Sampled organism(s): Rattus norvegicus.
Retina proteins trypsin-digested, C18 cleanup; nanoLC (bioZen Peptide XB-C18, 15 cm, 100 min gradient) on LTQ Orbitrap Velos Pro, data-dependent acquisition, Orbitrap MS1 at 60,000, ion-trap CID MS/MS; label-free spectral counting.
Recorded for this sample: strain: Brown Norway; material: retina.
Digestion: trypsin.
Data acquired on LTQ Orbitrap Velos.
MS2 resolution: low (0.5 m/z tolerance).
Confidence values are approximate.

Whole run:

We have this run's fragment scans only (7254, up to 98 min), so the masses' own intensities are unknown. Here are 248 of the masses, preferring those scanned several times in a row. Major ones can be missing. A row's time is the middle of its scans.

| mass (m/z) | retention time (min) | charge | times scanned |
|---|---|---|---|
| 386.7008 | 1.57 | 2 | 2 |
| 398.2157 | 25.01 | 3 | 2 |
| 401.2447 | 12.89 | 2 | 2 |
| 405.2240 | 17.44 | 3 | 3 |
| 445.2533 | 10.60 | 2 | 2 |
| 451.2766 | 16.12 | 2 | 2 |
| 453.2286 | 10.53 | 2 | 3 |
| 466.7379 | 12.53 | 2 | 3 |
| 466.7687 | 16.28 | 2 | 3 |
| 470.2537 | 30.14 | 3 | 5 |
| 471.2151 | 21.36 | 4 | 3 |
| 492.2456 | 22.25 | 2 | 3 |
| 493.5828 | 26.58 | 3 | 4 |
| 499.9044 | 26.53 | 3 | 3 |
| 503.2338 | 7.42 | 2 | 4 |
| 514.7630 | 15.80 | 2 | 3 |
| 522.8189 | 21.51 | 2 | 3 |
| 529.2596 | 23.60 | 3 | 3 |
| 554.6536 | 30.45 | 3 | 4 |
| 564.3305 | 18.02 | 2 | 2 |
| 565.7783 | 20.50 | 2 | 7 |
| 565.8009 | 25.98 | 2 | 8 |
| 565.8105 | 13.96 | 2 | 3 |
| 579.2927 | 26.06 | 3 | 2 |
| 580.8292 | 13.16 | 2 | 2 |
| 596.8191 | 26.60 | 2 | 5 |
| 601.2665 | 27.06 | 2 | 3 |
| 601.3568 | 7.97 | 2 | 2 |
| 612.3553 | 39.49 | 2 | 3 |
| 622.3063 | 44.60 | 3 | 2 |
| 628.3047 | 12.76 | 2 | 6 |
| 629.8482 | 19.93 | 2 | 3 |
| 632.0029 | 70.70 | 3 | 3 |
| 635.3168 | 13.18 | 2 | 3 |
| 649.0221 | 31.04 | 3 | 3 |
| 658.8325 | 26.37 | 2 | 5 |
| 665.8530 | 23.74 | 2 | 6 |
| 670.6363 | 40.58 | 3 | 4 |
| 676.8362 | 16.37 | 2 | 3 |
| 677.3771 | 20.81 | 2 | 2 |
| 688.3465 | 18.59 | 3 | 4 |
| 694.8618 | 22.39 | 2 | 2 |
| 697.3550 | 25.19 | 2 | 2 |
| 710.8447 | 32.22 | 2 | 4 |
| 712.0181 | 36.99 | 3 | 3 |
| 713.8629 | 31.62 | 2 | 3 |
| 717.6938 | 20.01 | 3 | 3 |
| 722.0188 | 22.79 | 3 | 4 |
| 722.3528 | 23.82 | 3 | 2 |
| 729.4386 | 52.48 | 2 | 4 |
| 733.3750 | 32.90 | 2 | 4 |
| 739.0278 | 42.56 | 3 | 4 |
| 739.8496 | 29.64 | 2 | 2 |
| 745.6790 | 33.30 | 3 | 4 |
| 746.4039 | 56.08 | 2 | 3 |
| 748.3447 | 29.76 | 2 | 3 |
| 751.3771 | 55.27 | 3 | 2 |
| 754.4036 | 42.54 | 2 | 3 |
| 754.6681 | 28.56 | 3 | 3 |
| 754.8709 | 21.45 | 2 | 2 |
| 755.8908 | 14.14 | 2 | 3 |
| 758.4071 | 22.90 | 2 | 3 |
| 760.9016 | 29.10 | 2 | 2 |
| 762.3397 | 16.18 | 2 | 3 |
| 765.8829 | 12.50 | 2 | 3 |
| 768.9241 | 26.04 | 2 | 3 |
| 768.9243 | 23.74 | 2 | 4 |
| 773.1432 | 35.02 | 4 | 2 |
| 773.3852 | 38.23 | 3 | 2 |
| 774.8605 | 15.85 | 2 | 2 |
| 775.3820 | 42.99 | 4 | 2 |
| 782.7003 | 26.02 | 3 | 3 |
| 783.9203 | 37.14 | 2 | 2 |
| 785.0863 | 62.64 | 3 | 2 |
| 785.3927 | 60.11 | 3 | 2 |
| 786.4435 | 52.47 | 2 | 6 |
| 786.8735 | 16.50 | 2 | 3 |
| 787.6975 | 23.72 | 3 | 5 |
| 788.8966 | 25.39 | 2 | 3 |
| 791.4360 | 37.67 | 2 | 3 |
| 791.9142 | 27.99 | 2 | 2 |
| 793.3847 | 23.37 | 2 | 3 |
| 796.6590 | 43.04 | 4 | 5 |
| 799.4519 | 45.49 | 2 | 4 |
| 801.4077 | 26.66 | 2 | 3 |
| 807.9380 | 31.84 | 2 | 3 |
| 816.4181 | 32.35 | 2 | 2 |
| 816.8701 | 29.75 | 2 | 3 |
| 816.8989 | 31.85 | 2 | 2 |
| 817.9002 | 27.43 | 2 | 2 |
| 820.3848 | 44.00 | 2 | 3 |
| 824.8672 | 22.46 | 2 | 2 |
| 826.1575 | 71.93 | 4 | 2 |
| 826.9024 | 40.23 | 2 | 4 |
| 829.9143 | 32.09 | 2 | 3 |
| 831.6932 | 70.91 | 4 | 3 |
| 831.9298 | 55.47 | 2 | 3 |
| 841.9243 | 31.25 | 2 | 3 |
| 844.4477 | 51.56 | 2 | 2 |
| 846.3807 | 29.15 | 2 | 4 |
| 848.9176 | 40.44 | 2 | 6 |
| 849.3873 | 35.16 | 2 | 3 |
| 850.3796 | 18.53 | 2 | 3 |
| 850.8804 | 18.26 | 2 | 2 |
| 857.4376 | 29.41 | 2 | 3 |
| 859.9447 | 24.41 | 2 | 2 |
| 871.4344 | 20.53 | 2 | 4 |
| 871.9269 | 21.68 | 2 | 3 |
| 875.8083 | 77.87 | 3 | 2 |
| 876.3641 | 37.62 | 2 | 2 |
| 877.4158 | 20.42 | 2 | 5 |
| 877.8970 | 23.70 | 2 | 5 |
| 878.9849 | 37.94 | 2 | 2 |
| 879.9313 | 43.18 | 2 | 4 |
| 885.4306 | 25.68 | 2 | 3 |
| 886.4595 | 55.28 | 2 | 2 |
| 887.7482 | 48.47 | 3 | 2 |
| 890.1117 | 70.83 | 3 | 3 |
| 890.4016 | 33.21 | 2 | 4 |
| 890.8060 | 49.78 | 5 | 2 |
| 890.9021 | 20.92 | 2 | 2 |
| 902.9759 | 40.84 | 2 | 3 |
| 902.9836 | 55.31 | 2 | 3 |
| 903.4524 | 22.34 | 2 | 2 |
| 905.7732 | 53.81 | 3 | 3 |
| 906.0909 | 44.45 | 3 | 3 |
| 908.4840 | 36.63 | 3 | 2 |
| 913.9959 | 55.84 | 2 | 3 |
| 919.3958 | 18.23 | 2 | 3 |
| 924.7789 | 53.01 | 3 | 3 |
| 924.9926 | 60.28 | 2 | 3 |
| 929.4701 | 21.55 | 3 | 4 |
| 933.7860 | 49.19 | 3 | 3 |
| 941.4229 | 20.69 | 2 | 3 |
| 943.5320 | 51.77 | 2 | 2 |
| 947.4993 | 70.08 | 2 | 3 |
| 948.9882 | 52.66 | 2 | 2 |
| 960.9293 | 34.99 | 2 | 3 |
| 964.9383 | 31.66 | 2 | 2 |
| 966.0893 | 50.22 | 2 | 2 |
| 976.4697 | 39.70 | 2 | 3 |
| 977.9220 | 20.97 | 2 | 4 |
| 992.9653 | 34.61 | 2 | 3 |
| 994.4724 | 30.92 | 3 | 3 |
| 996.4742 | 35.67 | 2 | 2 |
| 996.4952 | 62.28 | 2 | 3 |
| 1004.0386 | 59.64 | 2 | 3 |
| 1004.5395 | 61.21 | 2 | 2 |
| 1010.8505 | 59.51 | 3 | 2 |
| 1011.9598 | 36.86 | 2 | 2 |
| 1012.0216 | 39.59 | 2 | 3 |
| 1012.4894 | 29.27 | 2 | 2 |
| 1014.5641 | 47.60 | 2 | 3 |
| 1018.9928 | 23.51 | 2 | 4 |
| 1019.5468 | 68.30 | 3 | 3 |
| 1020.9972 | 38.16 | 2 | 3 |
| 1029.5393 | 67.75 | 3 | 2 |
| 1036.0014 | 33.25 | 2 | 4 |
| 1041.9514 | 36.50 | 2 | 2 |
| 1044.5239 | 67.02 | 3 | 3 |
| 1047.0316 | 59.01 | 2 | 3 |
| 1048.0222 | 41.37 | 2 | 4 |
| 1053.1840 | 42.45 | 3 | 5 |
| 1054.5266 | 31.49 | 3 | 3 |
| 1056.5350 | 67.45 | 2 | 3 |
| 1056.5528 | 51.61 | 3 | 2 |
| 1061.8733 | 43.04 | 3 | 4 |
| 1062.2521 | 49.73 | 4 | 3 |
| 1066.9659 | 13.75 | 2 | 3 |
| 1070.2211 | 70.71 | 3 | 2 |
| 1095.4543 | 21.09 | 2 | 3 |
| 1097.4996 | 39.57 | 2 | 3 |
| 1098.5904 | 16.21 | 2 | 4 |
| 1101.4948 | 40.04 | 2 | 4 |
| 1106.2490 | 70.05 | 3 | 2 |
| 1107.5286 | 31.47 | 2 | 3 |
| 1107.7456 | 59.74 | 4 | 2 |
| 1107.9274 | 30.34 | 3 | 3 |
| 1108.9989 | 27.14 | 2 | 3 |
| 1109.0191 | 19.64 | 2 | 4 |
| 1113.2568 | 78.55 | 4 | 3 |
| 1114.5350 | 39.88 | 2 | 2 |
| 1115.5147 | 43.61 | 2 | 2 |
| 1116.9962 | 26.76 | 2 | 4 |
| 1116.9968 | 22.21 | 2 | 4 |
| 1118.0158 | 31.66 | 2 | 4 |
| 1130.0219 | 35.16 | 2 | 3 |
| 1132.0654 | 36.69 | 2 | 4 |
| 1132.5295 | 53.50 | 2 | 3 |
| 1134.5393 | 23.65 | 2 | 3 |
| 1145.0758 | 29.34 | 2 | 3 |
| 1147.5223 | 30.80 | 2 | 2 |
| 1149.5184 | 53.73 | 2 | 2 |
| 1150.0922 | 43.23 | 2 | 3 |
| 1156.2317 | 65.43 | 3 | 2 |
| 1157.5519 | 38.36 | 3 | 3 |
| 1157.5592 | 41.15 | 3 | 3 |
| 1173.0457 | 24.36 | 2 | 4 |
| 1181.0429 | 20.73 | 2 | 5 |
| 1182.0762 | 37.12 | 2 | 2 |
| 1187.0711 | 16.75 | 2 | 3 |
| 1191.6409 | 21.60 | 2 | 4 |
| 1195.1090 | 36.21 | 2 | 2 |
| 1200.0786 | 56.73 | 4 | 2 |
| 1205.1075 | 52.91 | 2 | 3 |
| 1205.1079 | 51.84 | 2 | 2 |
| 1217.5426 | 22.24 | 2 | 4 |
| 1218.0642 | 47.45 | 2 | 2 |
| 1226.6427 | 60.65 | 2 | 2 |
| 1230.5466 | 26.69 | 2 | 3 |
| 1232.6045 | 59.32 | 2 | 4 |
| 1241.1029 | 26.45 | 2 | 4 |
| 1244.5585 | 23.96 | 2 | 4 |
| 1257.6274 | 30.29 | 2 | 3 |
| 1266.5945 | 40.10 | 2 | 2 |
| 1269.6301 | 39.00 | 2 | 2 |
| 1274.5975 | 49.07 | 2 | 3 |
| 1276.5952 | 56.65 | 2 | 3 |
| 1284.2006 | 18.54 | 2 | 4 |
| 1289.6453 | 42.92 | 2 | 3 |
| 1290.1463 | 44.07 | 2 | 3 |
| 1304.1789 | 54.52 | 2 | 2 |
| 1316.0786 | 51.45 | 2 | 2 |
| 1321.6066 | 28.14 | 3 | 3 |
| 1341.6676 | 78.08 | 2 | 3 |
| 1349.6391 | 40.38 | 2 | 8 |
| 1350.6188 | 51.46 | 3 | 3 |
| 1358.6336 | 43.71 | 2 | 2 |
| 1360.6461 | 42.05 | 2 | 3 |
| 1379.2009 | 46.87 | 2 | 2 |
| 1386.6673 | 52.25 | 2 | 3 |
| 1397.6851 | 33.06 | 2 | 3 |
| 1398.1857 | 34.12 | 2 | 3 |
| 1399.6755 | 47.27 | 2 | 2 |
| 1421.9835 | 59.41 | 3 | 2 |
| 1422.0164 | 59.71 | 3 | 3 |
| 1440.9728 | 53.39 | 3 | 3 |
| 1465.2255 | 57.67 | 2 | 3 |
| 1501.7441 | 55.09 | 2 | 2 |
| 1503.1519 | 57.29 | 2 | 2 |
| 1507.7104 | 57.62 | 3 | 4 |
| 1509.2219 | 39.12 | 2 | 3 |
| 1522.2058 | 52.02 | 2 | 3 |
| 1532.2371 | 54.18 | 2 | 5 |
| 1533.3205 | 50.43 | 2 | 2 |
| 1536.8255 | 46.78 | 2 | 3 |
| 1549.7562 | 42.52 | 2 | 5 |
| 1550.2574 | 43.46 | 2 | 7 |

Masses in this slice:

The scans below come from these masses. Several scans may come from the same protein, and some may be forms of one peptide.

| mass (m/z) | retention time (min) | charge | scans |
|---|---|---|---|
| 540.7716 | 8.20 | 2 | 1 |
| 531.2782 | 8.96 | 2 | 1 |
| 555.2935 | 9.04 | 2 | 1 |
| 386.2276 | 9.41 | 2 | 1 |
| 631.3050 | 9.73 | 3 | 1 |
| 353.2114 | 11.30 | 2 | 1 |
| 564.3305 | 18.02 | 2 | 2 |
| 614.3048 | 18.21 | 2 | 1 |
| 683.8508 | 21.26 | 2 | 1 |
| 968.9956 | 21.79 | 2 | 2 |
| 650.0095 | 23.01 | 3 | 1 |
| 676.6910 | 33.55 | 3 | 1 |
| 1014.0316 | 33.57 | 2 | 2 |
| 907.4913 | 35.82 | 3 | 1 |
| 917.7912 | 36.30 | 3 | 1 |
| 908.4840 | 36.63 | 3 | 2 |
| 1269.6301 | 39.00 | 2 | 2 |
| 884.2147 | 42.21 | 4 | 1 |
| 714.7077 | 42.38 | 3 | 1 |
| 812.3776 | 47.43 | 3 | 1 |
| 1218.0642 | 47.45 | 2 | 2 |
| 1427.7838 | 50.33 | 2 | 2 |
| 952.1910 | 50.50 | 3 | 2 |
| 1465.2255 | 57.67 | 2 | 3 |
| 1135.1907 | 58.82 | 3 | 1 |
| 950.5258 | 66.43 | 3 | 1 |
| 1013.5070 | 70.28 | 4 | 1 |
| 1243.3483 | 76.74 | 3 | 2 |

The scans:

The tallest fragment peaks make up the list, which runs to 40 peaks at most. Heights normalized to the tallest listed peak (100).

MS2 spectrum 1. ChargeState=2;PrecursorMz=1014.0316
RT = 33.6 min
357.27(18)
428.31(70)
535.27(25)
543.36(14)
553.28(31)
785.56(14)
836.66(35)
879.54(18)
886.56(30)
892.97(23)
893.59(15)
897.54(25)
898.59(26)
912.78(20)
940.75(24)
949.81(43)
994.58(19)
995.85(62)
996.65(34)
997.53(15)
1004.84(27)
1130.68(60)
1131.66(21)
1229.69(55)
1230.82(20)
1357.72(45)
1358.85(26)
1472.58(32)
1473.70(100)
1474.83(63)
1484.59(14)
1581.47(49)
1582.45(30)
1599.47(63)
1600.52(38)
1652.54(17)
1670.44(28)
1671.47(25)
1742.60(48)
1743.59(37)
Peptide call: EIIAQDKVDETLEDAPLK
Est. probability: 99%
Competing matches: n/a
Peaks accounted for: 357.27 y3, 428.31 y4, 543.36 y5, 785.56 y7, 836.66 y15 2+, 879.54 b8-H2O, 886.56 y8, 892.97 y16 2+, 897.54 b8, 949.81 y17 2+, 994.58 b9-H2O, 1004.84 precursor-H2O 2+, 1130.68 y10, 1131.66 y10 M+1, 1229.69 y11, 1230.82 y11 M+1, 1357.72 y12, 1358.85 y12 M+1, 1472.58 y13, 1484.59 b13, 1599.47 b14, 1600.52 b14 M+1, 1652.54 b15-H2O

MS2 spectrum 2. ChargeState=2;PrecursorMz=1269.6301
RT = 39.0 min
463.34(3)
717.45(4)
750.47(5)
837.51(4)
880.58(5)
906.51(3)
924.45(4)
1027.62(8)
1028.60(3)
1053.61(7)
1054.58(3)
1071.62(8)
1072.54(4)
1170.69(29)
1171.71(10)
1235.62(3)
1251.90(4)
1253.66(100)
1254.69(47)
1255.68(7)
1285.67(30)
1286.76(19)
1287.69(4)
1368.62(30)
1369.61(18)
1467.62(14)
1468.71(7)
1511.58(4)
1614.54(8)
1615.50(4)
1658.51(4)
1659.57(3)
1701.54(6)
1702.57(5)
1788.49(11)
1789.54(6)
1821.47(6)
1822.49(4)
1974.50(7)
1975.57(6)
Peptide call: HILVTGESSFVDPEFYSSSIPAR
Est. probability: 99%
Competing matches: n/a
Peaks accounted for: 463.34 b4, 717.45 y7, 750.47 b7, 837.51 b8, 880.58 y8, 906.51 b9-H2O, 924.45 b9, 1027.62 y9, 1028.60 y9 M+1, 1053.61 b10-H2O, 1054.58 b10-H2O M+1, 1071.62 b10, 1072.54 b10 M+1, 1170.69 b11, 1171.71 b11 M+1, 1235.62 y11-H2O, 1253.66 y11, 1254.69 y11 M+1, 1285.67 b12, 1286.76 b12 M+1, 1368.62 y12, 1369.61 y12 M+1, 1467.62 y13, 1468.71 y13 M+1, 1511.58 b14

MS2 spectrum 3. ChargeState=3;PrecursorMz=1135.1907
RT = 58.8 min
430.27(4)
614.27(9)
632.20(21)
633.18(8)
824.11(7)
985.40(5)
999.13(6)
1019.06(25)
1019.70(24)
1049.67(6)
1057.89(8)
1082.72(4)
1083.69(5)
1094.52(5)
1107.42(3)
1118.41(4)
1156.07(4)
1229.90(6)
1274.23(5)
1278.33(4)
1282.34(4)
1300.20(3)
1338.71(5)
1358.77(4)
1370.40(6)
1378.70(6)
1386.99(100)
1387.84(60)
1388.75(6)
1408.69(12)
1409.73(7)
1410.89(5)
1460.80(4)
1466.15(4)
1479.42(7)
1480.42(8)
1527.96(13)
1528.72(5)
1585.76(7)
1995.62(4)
Peptide call: unidentified

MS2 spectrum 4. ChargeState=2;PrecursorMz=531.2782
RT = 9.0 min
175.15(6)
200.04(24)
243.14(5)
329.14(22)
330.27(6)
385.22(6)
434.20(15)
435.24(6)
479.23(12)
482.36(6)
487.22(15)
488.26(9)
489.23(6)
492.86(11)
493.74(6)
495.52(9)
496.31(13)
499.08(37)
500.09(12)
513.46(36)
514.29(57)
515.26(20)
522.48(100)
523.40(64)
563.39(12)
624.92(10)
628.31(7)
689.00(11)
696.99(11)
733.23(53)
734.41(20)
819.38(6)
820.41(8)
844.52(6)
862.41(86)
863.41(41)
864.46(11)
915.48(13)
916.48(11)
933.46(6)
Peptide call: AKEGIETGEK
Est. probability: 99%
Competing matches: n/a
Peaks accounted for: 200.04 b2, 329.14 b3, 434.20 y4, 435.24 y4 M+1, 482.36 b5-NH3, 499.08 b5, 500.09 b5 M+1, 522.48 precursor-H2O 2+, 563.39 y5, 628.31 b6, 733.23 y7, 734.41 y7 M+1, 844.52 y8-H2O, 862.41 y8, 863.41 y8 M+1, 915.48 b9

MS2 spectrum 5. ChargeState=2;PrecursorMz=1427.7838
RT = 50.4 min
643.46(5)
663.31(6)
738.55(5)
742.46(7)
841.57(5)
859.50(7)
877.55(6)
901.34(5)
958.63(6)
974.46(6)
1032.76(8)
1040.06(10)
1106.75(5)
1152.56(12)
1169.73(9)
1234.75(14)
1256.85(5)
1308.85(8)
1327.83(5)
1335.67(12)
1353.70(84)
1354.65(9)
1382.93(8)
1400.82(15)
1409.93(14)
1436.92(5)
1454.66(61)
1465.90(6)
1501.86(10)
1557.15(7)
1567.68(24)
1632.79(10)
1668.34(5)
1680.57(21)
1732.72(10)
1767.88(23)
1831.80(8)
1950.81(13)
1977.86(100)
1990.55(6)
Peptide call: LSSVFIETPISLITPSHGASLSLGSNVK
Est. probability: 99%
Competing matches: n/a
Peaks accounted for: 859.50 b8-H2O, 877.55 b8, 958.63 y10-NH3, 974.46 b9, 1040.06 y21 2+, 1152.56 y12-NH3, 1169.73 y12, 1234.75 y24 2+, 1327.83 y26 2+, 1335.67 y14-H2O, 1353.70 y14, 1354.65 y14 M+1, 1382.93 b13-H2O, 1400.82 b13, 1454.66 y15, 1501.86 b14, 1567.68 y16, 1680.57 y17, 1767.88 y18, 1950.81 b19, 1977.86 y20

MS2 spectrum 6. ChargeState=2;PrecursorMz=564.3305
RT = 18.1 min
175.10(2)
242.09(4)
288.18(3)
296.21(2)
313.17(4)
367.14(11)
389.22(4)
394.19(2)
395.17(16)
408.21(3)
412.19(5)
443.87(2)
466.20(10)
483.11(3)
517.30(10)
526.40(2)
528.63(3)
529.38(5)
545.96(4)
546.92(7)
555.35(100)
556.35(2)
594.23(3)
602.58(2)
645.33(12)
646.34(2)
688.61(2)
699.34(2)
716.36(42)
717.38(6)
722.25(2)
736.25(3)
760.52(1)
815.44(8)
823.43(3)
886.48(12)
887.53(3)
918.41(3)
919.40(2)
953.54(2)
Peptide call: QLAVAQQTLR
Est. probability: 99%
Competing matches: n/a
Peaks accounted for: 175.10 y1, 242.09 b2, 288.18 y2, 296.21 b3-NH3, 313.17 b3, 389.22 y3, 394.19 b4-H2O, 395.17 b4-NH3, 408.21 y7 2+, 412.19 b4, 466.20 b5-NH3, 483.11 b5, 517.30 y4, 555.35 precursor-H2O 2+, 594.23 b6-NH3, 645.33 y5, 646.34 y5 M+1, 699.34 y6-NH3, 716.36 y6, 717.38 y6 M+1, 815.44 y7, 823.43 b8-NH3, 886.48 y8, 887.53 y8 M+1, 953.54 b9

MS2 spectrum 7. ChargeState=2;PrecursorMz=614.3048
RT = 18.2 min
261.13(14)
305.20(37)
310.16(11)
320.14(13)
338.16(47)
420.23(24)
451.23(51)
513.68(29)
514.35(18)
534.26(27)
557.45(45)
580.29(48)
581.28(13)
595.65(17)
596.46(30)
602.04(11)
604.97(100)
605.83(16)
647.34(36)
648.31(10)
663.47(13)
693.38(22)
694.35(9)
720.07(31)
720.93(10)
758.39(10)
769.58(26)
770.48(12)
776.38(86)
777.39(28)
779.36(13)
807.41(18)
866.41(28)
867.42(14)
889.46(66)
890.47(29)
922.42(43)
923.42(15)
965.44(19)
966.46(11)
Peptide call: MSTKAEQFASK
Est. probability: 90%
Competing matches: n/a
Peaks accounted for: 305.20 y3, 320.14 b3, 420.23 a4, 580.29 y5, 581.28 y5 M+1, 604.97 precursor-H2O 2+, 758.39 b7-H2O, 776.38 b7, 777.39 b7 M+1

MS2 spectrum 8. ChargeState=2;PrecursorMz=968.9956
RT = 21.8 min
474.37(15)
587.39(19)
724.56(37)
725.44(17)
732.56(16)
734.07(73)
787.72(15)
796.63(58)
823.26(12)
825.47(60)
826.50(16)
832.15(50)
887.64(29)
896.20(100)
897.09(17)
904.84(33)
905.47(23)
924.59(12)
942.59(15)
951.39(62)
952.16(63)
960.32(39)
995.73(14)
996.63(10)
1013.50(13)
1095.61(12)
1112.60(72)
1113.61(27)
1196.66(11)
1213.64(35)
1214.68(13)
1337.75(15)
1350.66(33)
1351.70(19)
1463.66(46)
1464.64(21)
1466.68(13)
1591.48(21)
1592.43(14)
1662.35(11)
Peptide call: NQLDEGREAVTHLQAQK
Est. probability: 99%
Competing matches: n/a
Peaks accounted for: 474.37 y4, 587.39 y5, 724.56 y6, 725.44 y6 M+1, 732.56 b13 2+, 734.07 y13 2+, 796.63 b14 2+, 825.47 y7, 826.50 y7 M+1, 832.15 b15 2+, 896.20 b16 2+, 924.59 y8, 942.59 b8, 960.32 precursor-H2O 2+, 995.73 y9, 996.63 y9 M+1, 1013.50 b9, 1095.61 b10-NH3, 1112.60 b10, 1113.61 b10 M+1, 1196.66 b11-NH3, 1213.64 b11, 1214.68 b11 M+1, 1337.75 y12, 1350.66 b12, 1351.70 b12 M+1, 1463.66 b13, 1464.64 b13 M+1, 1466.68 y13

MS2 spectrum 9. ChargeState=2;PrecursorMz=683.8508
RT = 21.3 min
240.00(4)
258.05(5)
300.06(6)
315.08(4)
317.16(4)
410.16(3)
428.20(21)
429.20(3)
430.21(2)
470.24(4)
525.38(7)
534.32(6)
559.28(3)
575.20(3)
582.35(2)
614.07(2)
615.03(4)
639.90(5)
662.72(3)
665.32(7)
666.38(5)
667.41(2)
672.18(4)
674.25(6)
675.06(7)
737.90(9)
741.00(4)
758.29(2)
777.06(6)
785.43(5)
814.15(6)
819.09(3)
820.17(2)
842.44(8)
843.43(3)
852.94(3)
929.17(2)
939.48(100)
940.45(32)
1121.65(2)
Peptide call: LGEQPGPEEALAR
Est. probability: 99%
Competing matches: n/a
Peaks accounted for: 300.06 b3, 410.16 b4-H2O, 428.20 b4, 429.20 b4 M+1, 470.24 y9 2+, 534.32 y10 2+, 559.28 y5, 582.35 b6, 785.43 y7, 842.44 y8, 843.43 y8 M+1, 939.48 y9, 940.45 y9 M+1, 1121.65 b11

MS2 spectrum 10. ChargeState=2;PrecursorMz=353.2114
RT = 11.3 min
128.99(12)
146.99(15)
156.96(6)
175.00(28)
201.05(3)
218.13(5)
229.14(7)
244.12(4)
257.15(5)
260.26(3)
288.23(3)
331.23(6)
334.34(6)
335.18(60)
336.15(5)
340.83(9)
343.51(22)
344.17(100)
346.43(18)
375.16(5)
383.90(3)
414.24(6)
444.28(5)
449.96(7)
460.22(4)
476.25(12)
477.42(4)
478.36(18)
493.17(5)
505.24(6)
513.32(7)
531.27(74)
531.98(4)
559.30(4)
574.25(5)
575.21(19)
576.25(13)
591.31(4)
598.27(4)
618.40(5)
Peptide call: SSSLLAK
Est. probability: 99%
Competing matches: n/a
Peaks accounted for: 128.99 y1-H2O, 146.99 a2 or y1, 156.96 b2-H2O, 175.00 b2, 201.05 y2-NH3, 218.13 y2, 244.12 b3-H2O, 331.23 y3, 344.17 precursor-H2O 2+, 375.16 b4, 444.28 y4, 460.22 a5, 513.32 y5-H2O, 531.27 y5, 559.30 b6, 618.40 y6

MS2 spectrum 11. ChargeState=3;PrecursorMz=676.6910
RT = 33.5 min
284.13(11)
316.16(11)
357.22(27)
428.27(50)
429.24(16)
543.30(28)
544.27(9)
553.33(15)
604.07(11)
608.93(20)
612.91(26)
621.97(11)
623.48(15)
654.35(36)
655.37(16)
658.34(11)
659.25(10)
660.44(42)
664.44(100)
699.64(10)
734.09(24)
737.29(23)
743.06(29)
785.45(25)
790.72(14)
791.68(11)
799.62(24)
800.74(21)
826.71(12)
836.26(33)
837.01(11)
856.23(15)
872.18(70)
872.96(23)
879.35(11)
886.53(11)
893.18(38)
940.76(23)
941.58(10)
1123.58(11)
Peptide call: EIIAQDKVDETLEDAPLK at M+1
Est. probability: 90%
Competing matches: n/a
Peaks accounted for: 357.22 y3, 428.27 y4, 429.24 y4 M+1, 543.30 y5, 544.27 y5 M+1, 612.91 b11-H2O 2+, 621.97 b11 2+, 654.35 y6-H2O, 655.37 y6-H2O M+1, 734.09 b13-H2O 2+, 737.29 y13 2+, 743.06 b13 2+, 785.45 y7, 836.26 b15 2+ or y15 2+, 886.53 y8, 893.18 y16 2+, 1123.58 b10-H2O

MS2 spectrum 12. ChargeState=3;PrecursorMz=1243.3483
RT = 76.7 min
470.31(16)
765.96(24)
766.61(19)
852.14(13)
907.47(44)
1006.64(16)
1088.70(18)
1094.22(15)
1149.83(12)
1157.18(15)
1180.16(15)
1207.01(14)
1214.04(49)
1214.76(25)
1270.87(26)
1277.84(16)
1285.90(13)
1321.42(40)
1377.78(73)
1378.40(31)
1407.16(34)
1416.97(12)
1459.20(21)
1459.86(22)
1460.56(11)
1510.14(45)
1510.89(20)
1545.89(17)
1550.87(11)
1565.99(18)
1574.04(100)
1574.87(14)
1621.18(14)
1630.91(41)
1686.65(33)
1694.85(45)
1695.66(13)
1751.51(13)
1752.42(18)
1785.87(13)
Peptide call: NLLEIQTYITILQQIIQTAPQVSLVTGGMREEK
Est. probability: 90%
Competing matches: n/a
Peaks accounted for: 470.31 b4, 765.96 y14 2+ or y21-H2O 3+, 852.14 y16 2+, 907.47 y8, 1006.64 y9, 1088.70 b9, 1157.18 y21 2+, 1214.04 y22 2+, 1285.90 b11-NH3, 1459.20 y26 2+, 1621.18 y29-H2O 2+, 1694.85 y30 2+

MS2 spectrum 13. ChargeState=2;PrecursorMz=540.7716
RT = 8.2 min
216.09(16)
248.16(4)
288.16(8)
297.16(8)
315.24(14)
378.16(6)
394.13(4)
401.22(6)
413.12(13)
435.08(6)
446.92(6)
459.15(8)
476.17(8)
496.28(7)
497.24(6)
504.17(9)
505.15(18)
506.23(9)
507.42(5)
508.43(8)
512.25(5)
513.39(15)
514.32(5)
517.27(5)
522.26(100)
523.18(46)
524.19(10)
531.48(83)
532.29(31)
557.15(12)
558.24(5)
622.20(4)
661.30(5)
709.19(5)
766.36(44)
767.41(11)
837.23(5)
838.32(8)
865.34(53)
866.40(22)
Peptide call: SKVGSTENMK
Est. probability: 99%
Competing matches: n/a
Peaks accounted for: 216.09 b2, 297.16 b3-H2O, 315.24 b3, 459.15 b5, 504.17 y4-NH3, 531.48 precursor-H2O 2+, 622.20 y5, 661.30 a7, 709.19 y6, 766.36 y7, 767.41 y7 M+1, 865.34 y8, 866.40 y8 M+1

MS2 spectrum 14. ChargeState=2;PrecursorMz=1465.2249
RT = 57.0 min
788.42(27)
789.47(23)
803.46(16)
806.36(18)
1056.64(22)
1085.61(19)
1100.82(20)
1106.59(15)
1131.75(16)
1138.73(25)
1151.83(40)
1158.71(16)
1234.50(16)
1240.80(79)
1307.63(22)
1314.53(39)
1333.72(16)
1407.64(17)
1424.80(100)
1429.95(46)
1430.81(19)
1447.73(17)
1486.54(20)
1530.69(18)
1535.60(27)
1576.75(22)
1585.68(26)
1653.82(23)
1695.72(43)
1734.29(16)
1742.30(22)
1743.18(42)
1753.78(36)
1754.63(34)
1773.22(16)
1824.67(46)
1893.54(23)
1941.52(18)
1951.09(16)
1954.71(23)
Peptide call: ETAFPFQPGSITEVC[Carbamidomethyl]ITFDQADLTIK at M+1
Est. probability: 60%
Competing matches: something else - 40%
Peaks accounted for: 788.42 y7, 803.46 b7-H2O, 1151.83 y10, 1158.71 b11-NH3, 1240.80 y22 2+, 1314.53 y23 2+, 1407.64 y12-NH3, 1424.80 y12, 1753.78 y15, 1754.63 y15 M+1

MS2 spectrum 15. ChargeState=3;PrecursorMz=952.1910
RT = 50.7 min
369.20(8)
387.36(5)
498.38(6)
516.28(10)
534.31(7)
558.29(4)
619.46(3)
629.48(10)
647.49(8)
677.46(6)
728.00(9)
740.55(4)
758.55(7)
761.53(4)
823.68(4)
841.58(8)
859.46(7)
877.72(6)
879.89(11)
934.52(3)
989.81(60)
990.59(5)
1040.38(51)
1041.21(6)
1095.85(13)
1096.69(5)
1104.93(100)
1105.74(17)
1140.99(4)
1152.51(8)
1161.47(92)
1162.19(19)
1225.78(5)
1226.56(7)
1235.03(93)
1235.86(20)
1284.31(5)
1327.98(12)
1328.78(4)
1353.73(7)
Same neutral mass as scan 5, at another charge and at about the same time. Shared peaks include scan 5's b8, y14, y21 2+, y24 2+ and y26 2+.
Peptide call: LSSVFIETPISLITPSHGASLSLGSNVK
Est. probability: 90%
Competing matches: n/a
Peaks accounted for: 369.20 b4-H2O, 387.36 b4, 516.28 b5-H2O, 534.31 b5, 619.46 a6, 629.48 b6-H2O, 647.49 b6, 677.46 y14 2+, 728.00 y15 2+, 758.55 b7-H2O, 823.68 y24 3+, 859.46 b8-H2O, 877.72 b8, 879.89 y26-H2O 3+ or y26-NH3 3+, 989.81 y20 2+, 1040.38 y21 2+, 1095.85 y22-H2O 2+, 1104.93 y22 2+, 1161.47 y23 2+, 1225.78 y24-H2O 2+, 1235.03 y24 2+, 1284.31 y25 2+, 1327.98 y26 2+, 1353.73 y14

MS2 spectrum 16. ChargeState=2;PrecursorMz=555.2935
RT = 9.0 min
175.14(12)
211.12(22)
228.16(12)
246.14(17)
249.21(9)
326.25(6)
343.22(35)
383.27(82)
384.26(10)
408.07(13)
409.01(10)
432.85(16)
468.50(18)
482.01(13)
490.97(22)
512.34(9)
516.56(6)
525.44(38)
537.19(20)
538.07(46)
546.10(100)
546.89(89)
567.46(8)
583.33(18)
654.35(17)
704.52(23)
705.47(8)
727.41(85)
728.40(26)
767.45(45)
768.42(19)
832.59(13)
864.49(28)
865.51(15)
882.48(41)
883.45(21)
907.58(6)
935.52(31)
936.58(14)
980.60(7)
Peptide call: ARDLAAEHAR
Est. probability: 99%
Competing matches: n/a
Peaks accounted for: 175.14 y1, 211.12 b2-NH3, 228.16 b2, 246.14 y2, 326.25 b3-NH3, 343.22 b3, 383.27 y3, 432.85 b8 2+ or y8-H2O 2+, 468.50 b9 2+, 512.34 y4, 546.10 precursor-H2O 2+, 583.33 y5, 654.35 y6, 727.41 b7, 728.40 b7 M+1, 767.45 y7, 768.42 y7 M+1, 864.49 b8, 865.51 b8 M+1, 882.48 y8, 883.45 y8 M+1, 907.58 a9, 935.52 b9, 936.58 b9 M+1

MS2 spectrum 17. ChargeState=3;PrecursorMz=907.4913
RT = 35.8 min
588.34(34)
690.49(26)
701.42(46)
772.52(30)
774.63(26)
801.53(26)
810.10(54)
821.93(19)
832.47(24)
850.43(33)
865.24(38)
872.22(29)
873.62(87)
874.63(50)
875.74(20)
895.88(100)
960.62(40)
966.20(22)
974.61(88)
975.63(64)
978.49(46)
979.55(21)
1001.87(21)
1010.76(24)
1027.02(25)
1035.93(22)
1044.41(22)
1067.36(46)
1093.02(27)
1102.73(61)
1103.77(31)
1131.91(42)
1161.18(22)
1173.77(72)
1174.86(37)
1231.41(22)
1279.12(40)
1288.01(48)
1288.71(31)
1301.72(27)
Peptide call: EAVTHLQAQKAELQAQTTALEQAIK
Est. probability: 99%
Competing matches: n/a
Peaks accounted for: 588.34 y5, 701.42 y6, 772.52 y7, 774.63 b14 2+, 810.10 b15 2+, 832.47 b8-H2O, 850.43 b8, 872.22 y16 2+, 873.62 y8, 874.63 y8 M+1, 966.20 b18-H2O 2+, 974.61 y9, 975.63 y9 M+1, 978.49 b9, 979.55 b9 M+1, 1010.76 b19 2+, 1035.93 y19 2+, 1067.36 b20 2+, 1102.73 y10, 1103.77 y10 M+1, 1131.91 b21 2+, 1173.77 y11, 1174.86 y11 M+1, 1231.41 b23 2+, 1288.01 b24 2+, 1301.72 y12

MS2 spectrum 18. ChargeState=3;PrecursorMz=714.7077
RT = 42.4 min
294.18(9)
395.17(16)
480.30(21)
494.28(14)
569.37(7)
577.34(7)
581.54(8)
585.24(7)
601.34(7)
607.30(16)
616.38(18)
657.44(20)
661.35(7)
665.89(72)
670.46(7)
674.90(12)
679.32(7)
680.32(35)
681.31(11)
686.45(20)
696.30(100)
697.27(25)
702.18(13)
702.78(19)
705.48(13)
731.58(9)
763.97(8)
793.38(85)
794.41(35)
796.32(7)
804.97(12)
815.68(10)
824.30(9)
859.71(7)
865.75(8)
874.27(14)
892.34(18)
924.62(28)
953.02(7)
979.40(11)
Peptide call: AAYNLVRDDGSSVIWVTFK at M+1
Est. probability: 90%
Competing matches: n/a
Peaks accounted for: 294.18 y2, 395.17 y3, 494.28 y4, 616.38 b12-H2O 2+, 665.89 b13-H2O 2+, 674.90 b13 2+, 680.32 y5, 681.31 y5 M+1, 731.58 b14 2+, 793.38 y6, 794.41 y6 M+1, 804.97 y14 2+, 824.30 b15 2+, 892.34 y7, 924.62 b17 2+, 979.40 y8

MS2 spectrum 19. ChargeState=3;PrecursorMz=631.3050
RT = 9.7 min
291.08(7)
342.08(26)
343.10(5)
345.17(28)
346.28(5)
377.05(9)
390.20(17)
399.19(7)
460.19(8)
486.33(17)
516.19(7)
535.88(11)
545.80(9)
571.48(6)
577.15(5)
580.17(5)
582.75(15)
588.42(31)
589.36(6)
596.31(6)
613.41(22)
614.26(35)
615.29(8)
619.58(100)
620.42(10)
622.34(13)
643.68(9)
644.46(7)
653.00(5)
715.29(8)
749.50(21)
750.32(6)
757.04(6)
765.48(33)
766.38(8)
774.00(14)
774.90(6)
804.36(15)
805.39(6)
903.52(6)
Peptide call: EGAHSNHQQVTDKN[Deamidated]GIR
Est. probability: 95%
Competing matches: n/a
Peaks accounted for: 345.17 y3, 377.05 b4-H2O, 460.19 y4, 486.33 b9-H2O 2+, 516.19 y9 2+, 535.88 b10-H2O 2+ or b15 3+, 545.80 y14 3+, 580.17 y10 2+, 588.42 y5, 589.36 y5 M+1, 596.31 b6, 643.68 b12-H2O 2+, 653.00 b12 2+, 715.29 b7-H2O, 749.50 y13 2+, 765.48 b14-H2O 2+, 804.36 y7, 805.39 y7 M+1, 903.52 y8

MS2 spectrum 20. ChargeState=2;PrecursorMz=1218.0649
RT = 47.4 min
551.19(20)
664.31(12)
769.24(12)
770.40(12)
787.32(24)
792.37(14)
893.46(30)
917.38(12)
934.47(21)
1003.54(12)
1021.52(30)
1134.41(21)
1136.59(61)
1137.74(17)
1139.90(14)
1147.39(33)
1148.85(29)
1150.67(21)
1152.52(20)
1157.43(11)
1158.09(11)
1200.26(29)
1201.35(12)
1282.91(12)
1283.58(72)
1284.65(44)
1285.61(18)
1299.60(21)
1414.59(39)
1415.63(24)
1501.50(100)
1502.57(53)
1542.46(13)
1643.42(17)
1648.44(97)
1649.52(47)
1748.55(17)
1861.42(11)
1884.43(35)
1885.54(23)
Peptide call: AAAEGSSNVFSMFDQTQIQEFK
Est. probability: 99%
Competing matches: n/a
Peaks accounted for: 551.19 y4, 664.31 y5, 769.24 b9-H2O, 770.40 b9-NH3, 787.32 b9, 792.37 y6, 893.46 y7, 917.38 b10-NH3, 934.47 b10, 1003.54 y8-H2O or b11-H2O, 1021.52 y8 or b11, 1134.41 b12-H2O, 1136.59 y9, 1137.74 y9 M+1, 1147.39 y20 2+, 1152.52 b12, 1283.58 y10, 1284.65 y10 M+1, 1299.60 b13, 1414.59 y11 or b14, 1501.50 y12, 1502.57 y12 M+1, 1542.46 b15, 1648.44 y13, 1649.52 y13 M+1

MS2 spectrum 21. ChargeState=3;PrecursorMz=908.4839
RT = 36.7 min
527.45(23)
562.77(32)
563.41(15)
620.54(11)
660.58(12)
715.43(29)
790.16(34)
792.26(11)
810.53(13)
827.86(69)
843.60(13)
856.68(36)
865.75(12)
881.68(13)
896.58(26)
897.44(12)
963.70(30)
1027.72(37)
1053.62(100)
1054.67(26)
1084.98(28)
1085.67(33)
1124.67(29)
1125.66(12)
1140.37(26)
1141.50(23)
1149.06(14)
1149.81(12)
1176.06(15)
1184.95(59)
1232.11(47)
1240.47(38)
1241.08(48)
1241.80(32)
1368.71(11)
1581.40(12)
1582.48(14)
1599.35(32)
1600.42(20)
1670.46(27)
Against scan 1, this peptide measures about 696.38 Da heavier. Shifted by that mass, divided by the ion's charge: that scan's y3 to 1053.62 (y9 here), y4 to 1124.67 (y10 here), y15 2+ to 1184.95 (y21 2+ here).
Peptide call: EIIAQDKVDETLEDAPLKTLQEPK
Est. probability: 99%
Competing matches: n/a
Peaks accounted for: 527.45 y9 2+, 562.77 y10 2+, 620.54 y11 2+, 715.43 y6, 790.16 y21 3+, 792.26 y14 2+, 827.86 y22 3+ or b22 3+, 843.60 y7, 856.68 y15 2+, 865.75 y23 3+, 963.70 y17 2+, 1027.72 y18 2+, 1053.62 y9, 1054.67 y9 M+1, 1084.98 y19 2+, 1124.67 y10, 1125.66 y10 M+1, 1149.06 y20 2+, 1184.95 y21 2+, 1240.47 b22 2+, 1368.71 y12

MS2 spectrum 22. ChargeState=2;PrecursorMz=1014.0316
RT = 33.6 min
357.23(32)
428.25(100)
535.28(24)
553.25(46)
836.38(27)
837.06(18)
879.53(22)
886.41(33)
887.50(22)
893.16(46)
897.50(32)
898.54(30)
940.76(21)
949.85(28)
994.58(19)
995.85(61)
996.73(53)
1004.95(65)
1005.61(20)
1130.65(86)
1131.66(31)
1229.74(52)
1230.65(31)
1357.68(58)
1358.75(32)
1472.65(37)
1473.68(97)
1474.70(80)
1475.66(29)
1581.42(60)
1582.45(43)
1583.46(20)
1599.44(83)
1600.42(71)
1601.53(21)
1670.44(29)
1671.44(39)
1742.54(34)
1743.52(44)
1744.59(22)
Same precursor as scan 1 and at about the same time. Recurring here: scan 1's y8, y10, y11, y12, y13, y15 2+, y16 2+ and y17 2+.
Peptide call: EIIAQDKVDETLEDAPLK
Est. probability: 99%
Competing matches: n/a
Peaks accounted for: 357.23 y3, 428.25 y4, 836.38 y15 2+, 879.53 b8-H2O, 886.41 y8, 887.50 y8 M+1, 893.16 y16 2+, 897.50 b8, 940.76 y17-H2O 2+ or b17 2+, 949.85 y17 2+, 994.58 b9-H2O, 1004.95 precursor-H2O 2+, 1130.65 y10, 1131.66 y10 M+1, 1229.74 y11, 1230.65 y11 M+1, 1357.68 y12, 1358.75 y12 M+1, 1472.65 y13

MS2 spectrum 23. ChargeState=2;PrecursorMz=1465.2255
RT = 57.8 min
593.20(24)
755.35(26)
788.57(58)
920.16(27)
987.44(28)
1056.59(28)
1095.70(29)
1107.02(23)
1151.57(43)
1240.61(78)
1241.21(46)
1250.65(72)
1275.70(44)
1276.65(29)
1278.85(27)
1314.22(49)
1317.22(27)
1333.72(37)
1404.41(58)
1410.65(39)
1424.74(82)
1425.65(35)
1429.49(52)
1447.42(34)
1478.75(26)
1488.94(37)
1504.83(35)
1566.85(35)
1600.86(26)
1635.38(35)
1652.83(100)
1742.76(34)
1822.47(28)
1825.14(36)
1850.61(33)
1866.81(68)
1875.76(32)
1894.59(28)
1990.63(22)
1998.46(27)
Peptide call: ETAFPFQPGSITEVC[Carbamidomethyl]ITFDQADLTIK at M+1
Est. probability: 90%
Competing matches: n/a
Peaks accounted for: 788.57 y7, 1151.57 y10, 1240.61 y22 2+, 1276.65 b12, 1314.22 y23 2+, 1424.74 y12, 1425.65 y12 M+1, 1504.83 b14, 1652.83 y14, 1866.81 y16

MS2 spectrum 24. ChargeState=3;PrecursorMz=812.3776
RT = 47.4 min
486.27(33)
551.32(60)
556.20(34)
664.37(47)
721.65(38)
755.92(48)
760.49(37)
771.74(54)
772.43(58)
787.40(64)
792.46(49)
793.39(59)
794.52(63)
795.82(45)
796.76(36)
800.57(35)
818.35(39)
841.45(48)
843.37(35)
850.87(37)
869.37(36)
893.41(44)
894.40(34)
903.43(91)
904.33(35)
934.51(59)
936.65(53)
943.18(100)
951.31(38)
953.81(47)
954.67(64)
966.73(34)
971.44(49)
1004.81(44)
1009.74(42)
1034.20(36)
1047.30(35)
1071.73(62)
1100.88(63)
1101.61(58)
Same neutral mass as scan 20, at another charge and at about the same time. The peaks in common include that scan's b9, b10, y4, y5, y6 and y7.
Peptide call: AAAEGSSNVFSMFDQTQIQEFK
Est. probability: 90%
Competing matches: n/a
Peaks accounted for: 551.32 y4, 664.37 y5, 787.40 b9, 792.46 y6, 893.41 y7, 934.51 b10, 943.18 b18 2+, 1047.30 y18 2+, 1071.73 b20 2+

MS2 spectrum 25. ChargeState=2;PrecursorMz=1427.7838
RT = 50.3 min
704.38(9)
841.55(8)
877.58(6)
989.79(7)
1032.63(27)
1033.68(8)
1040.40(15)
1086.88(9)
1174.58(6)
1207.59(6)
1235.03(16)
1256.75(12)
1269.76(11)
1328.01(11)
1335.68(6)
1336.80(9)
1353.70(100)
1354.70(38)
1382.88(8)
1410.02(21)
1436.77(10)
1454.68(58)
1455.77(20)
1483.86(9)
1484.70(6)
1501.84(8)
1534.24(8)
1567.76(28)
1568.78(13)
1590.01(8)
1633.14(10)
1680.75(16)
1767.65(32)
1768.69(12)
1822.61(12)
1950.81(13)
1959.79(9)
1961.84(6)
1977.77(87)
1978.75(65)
Same precursor as scan 5 and at about the same time. Recurring here: that scan's y15, y16, y17, y18, y20, y21 2+, y24 2+ and y26 2+.
Peptide call: LSSVFIETPISLITPSHGASLSLGSNVK
Est. probability: 99%
Competing matches: n/a
Peaks accounted for: 704.38 y7, 877.58 b8, 989.79 y20 2+, 1032.63 y11, 1033.68 y11 M+1, 1040.40 y21 2+, 1174.58 b11, 1235.03 y24 2+, 1256.75 y13, 1269.76 b12-H2O, 1328.01 y26 2+, 1335.68 y14-H2O, 1353.70 y14, 1354.70 y14 M+1, 1382.88 b13-H2O, 1436.77 y15-H2O, 1454.68 y15, 1455.77 y15 M+1, 1483.86 b14-H2O, 1484.70 b14-H2O M+1, 1501.84 b14, 1567.76 y16, 1568.78 y16 M+1, 1680.75 y17, 1767.65 y18, 1768.69 y18 M+1, 1950.81 b19, 1977.77 y20, 1978.75 y20 M+1

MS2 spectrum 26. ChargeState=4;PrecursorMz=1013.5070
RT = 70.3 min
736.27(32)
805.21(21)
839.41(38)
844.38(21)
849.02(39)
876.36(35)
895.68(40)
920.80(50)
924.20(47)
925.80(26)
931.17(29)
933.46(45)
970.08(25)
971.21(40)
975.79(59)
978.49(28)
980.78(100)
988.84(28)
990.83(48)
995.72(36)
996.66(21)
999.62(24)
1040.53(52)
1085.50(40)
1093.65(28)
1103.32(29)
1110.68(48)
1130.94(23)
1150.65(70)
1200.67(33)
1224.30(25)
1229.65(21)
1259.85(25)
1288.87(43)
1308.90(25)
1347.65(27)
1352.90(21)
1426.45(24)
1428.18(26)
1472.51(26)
Peptide call: KLDLN[Deamidated]SDGQLDFQEFLNLIGGLAIAC[Carbamidomethyl]HESFLQTSQK
Est. probability: 50%
Competing matches: KLDLNSDGQ[Deamidated]LDFQEFLNLIGGLAIAC[Carbamidomethyl]HESFLQTSQK - 20%; something else - 30%
Peaks accounted for (top candidate): 844.38 b8, 876.36 b15 2+, 895.68 y16 2+, 980.78 y18 2+, 995.72 b27 3+, 1085.50 b10, 1103.32 b19 2+, 1150.65 y21 2+, 1200.67 b11, 1224.30 y22 2+, 1259.85 b34 3+, 1288.87 y23 2+, 1308.90 b24 2+, 1347.65 b12, 1352.90 y24 2+, 1426.45 y25 2+

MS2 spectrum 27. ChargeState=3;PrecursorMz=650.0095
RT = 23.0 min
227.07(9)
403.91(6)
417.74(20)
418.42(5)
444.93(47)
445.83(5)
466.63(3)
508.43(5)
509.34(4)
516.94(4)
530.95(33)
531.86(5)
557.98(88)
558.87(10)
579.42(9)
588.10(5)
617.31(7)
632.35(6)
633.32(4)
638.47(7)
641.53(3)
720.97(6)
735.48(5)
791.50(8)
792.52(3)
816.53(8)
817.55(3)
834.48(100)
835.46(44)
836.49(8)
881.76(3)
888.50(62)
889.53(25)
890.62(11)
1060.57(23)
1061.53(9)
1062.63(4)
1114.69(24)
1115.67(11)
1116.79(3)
Peptide call: VSGHKEPVPEPPADLFTK
Est. probability: 99%
Competing matches: n/a
Peaks accounted for: 417.74 b8 2+, 444.93 y8 2+, 508.43 y4, 530.95 b10 2+, 557.98 y10 2+, 579.42 b11 2+, 588.10 y16 3+, 638.47 b6, 735.48 b7, 791.50 y7, 792.52 y7 M+1, 816.53 b8-H2O, 834.48 b8, 835.46 b8 M+1, 881.76 y16 2+, 888.50 y8, 889.53 y8 M+1, 1060.57 b10, 1061.53 b10 M+1, 1114.69 y10, 1115.67 y10 M+1

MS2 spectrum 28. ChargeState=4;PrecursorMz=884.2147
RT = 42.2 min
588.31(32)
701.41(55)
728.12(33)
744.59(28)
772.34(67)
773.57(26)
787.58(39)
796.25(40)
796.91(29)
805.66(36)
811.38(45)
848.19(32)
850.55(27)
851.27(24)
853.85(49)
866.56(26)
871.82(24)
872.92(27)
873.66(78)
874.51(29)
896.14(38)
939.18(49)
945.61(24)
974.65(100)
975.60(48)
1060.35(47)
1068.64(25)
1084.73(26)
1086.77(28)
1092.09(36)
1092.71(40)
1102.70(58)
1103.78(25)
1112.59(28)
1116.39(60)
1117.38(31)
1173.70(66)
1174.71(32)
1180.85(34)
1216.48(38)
Peptide call: NQLDEGREAVTHLQAQKAELQAQTTALEQAIK at M+1
Est. probability: 85%
Competing matches: something else - 15%
Peaks accounted for: 588.31 y5, 701.41 y6, 772.34 y7, 811.38 b22 3+, 871.82 y16 2+, 873.66 y8, 874.51 y8 M+1, 896.14 b16 2+, 974.65 y9, 975.60 y9 M+1, 1060.35 b19 2+, 1068.64 b29 3+, 1084.73 y10-H2O or a10, 1092.09 y20 2+ or b30 3+, 1102.70 y10, 1103.78 y10 M+1, 1112.59 b10, 1173.70 y11, 1174.71 y11 M+1, 1180.85 b21 2+, 1216.48 b22 2+

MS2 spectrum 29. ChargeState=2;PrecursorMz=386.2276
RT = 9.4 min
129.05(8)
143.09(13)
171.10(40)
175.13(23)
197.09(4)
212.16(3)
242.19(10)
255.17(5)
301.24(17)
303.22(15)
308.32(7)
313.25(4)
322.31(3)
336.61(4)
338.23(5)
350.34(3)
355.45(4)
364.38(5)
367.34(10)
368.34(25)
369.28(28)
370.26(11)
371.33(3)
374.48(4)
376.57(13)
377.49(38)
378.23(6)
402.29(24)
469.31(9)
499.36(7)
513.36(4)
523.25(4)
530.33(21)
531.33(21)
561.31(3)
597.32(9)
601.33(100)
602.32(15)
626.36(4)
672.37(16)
Peptide call: VAAQVQR
Est. probability: 99%
Competing matches: n/a
Peaks accounted for: 143.09 a2, 171.10 b2, 175.13 y1, 242.19 b3, 301.24 y5 2+, 303.22 y2, 370.26 b4, 371.33 b4 M+1, 377.49 precursor-H2O 2+, 402.29 y3, 469.31 b5, 513.36 y4-NH3, 530.33 y4, 597.32 b6, 601.33 y5, 602.32 y5 M+1, 672.37 y6

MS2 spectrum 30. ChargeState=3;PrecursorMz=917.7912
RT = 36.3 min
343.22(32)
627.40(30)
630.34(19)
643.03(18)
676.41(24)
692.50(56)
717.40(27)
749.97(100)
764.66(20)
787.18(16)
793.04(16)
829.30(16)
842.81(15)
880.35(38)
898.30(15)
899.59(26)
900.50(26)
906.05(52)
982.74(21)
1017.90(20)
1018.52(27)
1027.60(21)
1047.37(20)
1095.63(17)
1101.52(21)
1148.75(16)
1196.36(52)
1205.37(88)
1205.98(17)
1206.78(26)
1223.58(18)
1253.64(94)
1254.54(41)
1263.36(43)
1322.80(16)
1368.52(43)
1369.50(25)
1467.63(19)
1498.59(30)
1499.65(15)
Compared with scan 2, the neutral mass is about 213.11 Da heavier. Recurring here: scan 2's y7, y8, y9, y11, y12 and y13. Shifted by that mass: that scan's b4 to 676.41 (b6 here), b12 to 1498.59 (b14 here).
Peptide call: GRHILVTGESSFVDPEFYSSSIPAR
Est. probability: 90%
Competing matches: n/a
Peaks accounted for: 343.22 y3, 627.40 y11 2+, 630.34 y6, 643.03 b12 2+, 676.41 b6, 692.50 b13 2+, 717.40 y7, 749.97 b14 2+, 880.35 y8, 1017.90 b18 2+, 1027.60 y9, 1148.75 b21 2+, 1196.36 b22-H2O 2+, 1205.37 b22 2+, 1253.64 y11, 1254.54 y11 M+1, 1368.52 y12, 1369.50 y12 M+1, 1467.63 y13, 1498.59 b14, 1499.65 b14 M+1

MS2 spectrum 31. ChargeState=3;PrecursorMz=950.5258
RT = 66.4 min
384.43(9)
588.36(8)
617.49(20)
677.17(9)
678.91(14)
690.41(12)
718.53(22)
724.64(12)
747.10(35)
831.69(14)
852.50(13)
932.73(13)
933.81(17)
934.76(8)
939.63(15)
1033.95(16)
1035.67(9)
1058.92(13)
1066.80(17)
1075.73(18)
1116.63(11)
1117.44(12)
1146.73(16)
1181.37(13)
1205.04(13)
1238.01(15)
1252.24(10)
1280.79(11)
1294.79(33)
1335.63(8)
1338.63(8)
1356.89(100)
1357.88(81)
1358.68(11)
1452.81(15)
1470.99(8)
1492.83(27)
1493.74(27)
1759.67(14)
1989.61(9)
Peptide call: LAQKVPTANLEDVLPLAEDLTEILSR at M+1
Est. probability: 80%
Competing matches: something else - 20%
Peaks accounted for: 617.49 y5, 678.91 y12 2+, 690.41 b13 2+, 718.53 y6, 747.10 b14 2+, 831.69 y7, 1075.73 y9, 1116.63 b21 2+, 1146.73 y10, 1181.37 b22 2+, 1205.04 y22 2+, 1238.01 b23 2+, 1280.79 b12, 1356.89 y12, 1357.88 y12 M+1, 1492.83 b14, 1493.74 b14 M+1

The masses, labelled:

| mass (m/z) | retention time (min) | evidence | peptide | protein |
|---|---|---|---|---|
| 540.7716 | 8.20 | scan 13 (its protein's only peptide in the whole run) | SKVGSTENMK | Map4 (rests on one peptide) |
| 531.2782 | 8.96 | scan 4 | AKEGIETGEK | Prx |
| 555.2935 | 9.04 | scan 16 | ARDLAAEHAR | Bfsp1 |
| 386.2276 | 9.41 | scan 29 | VAAQVQR | Bfsp1 |
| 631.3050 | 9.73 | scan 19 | EGAHSNHQQVTDKN[Deamidated]GIR | Bfsp1 |
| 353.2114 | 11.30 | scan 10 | SSSLLAK | Bfsp1 (or a close relative) |
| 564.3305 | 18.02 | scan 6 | QLAVAQQTLR | Bfsp1 |
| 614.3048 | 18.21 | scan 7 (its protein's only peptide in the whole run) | MSTKAEQFASK | Unc79 (rests on one peptide) |
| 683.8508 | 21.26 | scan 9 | LGEQPGPEEALAR | Bfsp1 |
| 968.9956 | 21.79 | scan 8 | NQLDEGREAVTHLQAQK | Bfsp1 |
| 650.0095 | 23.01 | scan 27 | VSGHKEPVPEPPADLFTK | Bfsp1 |
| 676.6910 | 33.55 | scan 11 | EIIAQDKVDETLEDAPLK at M+1 | Bfsp1 |
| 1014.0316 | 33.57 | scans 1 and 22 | EIIAQDKVDETLEDAPLK | Bfsp1 |
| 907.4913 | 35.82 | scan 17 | EAVTHLQAQKAELQAQTTALEQAIK | Bfsp1 |
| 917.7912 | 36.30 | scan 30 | GRHILVTGESSFVDPEFYSSSIPAR | Bfsp1 |
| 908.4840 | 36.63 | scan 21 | EIIAQDKVDETLEDAPLKTLQEPK | Bfsp1 |
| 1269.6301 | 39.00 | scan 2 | HILVTGESSFVDPEFYSSSIPAR | Bfsp1 |
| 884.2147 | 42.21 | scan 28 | NQLDEGREAVTHLQAQKAELQAQTTALEQAIK at M+1 | Bfsp1 |
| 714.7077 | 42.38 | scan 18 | AAYNLVRDDGSSVIWVTFK at M+1 | Cotl1 |
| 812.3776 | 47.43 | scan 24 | AAAEGSSNVFSMFDQTQIQEFK | Myl11 |
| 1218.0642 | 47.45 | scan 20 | AAAEGSSNVFSMFDQTQIQEFK | Myl11 |
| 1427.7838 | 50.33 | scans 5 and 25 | LSSVFIETPISLITPSHGASLSLGSNVK | Bfsp1 |
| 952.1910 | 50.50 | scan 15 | LSSVFIETPISLITPSHGASLSLGSNVK | Bfsp1 |
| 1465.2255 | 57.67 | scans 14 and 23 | ETAFPFQPGSITEVC[Carbamidomethyl]ITFDQADLTIK at M+1 | Lgals1 |
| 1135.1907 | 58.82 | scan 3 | no label | - |
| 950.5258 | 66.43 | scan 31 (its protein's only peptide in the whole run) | LAQKVPTANLEDVLPLAEDLTEILSR at M+1 (uncertain) | Gc, if the peptide is right (rests on one peptide) |
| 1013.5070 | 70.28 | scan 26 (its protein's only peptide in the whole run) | KLDLN[Deamidated]SDGQLDFQEFLNLIGGLAIAC[Carbamidomethyl]HESFLQTSQK (uncertain) | S100a11, if the peptide is right (rests on one peptide) |
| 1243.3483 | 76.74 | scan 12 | NLLEIQTYITILQQIIQTAPQVSLVTGGMREEK | Bfsp1 |

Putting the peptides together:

- Scans 1, 2, 5, 6, 8, 9, 10, 11, 12, 15, 16, 17, 19, 21, 22, 25, 27, 28, 29 and 30: 16 peptides of Filensin (Bfsp1, Q02435). These scans cover residues 44-50, 71-83, 92-101, 172-204, 216-247, 287-296, 313-340, 368-391, 445-487, 527-543 and 600-606 of its 617 residues. 1 of the peptides could also come from a close relative.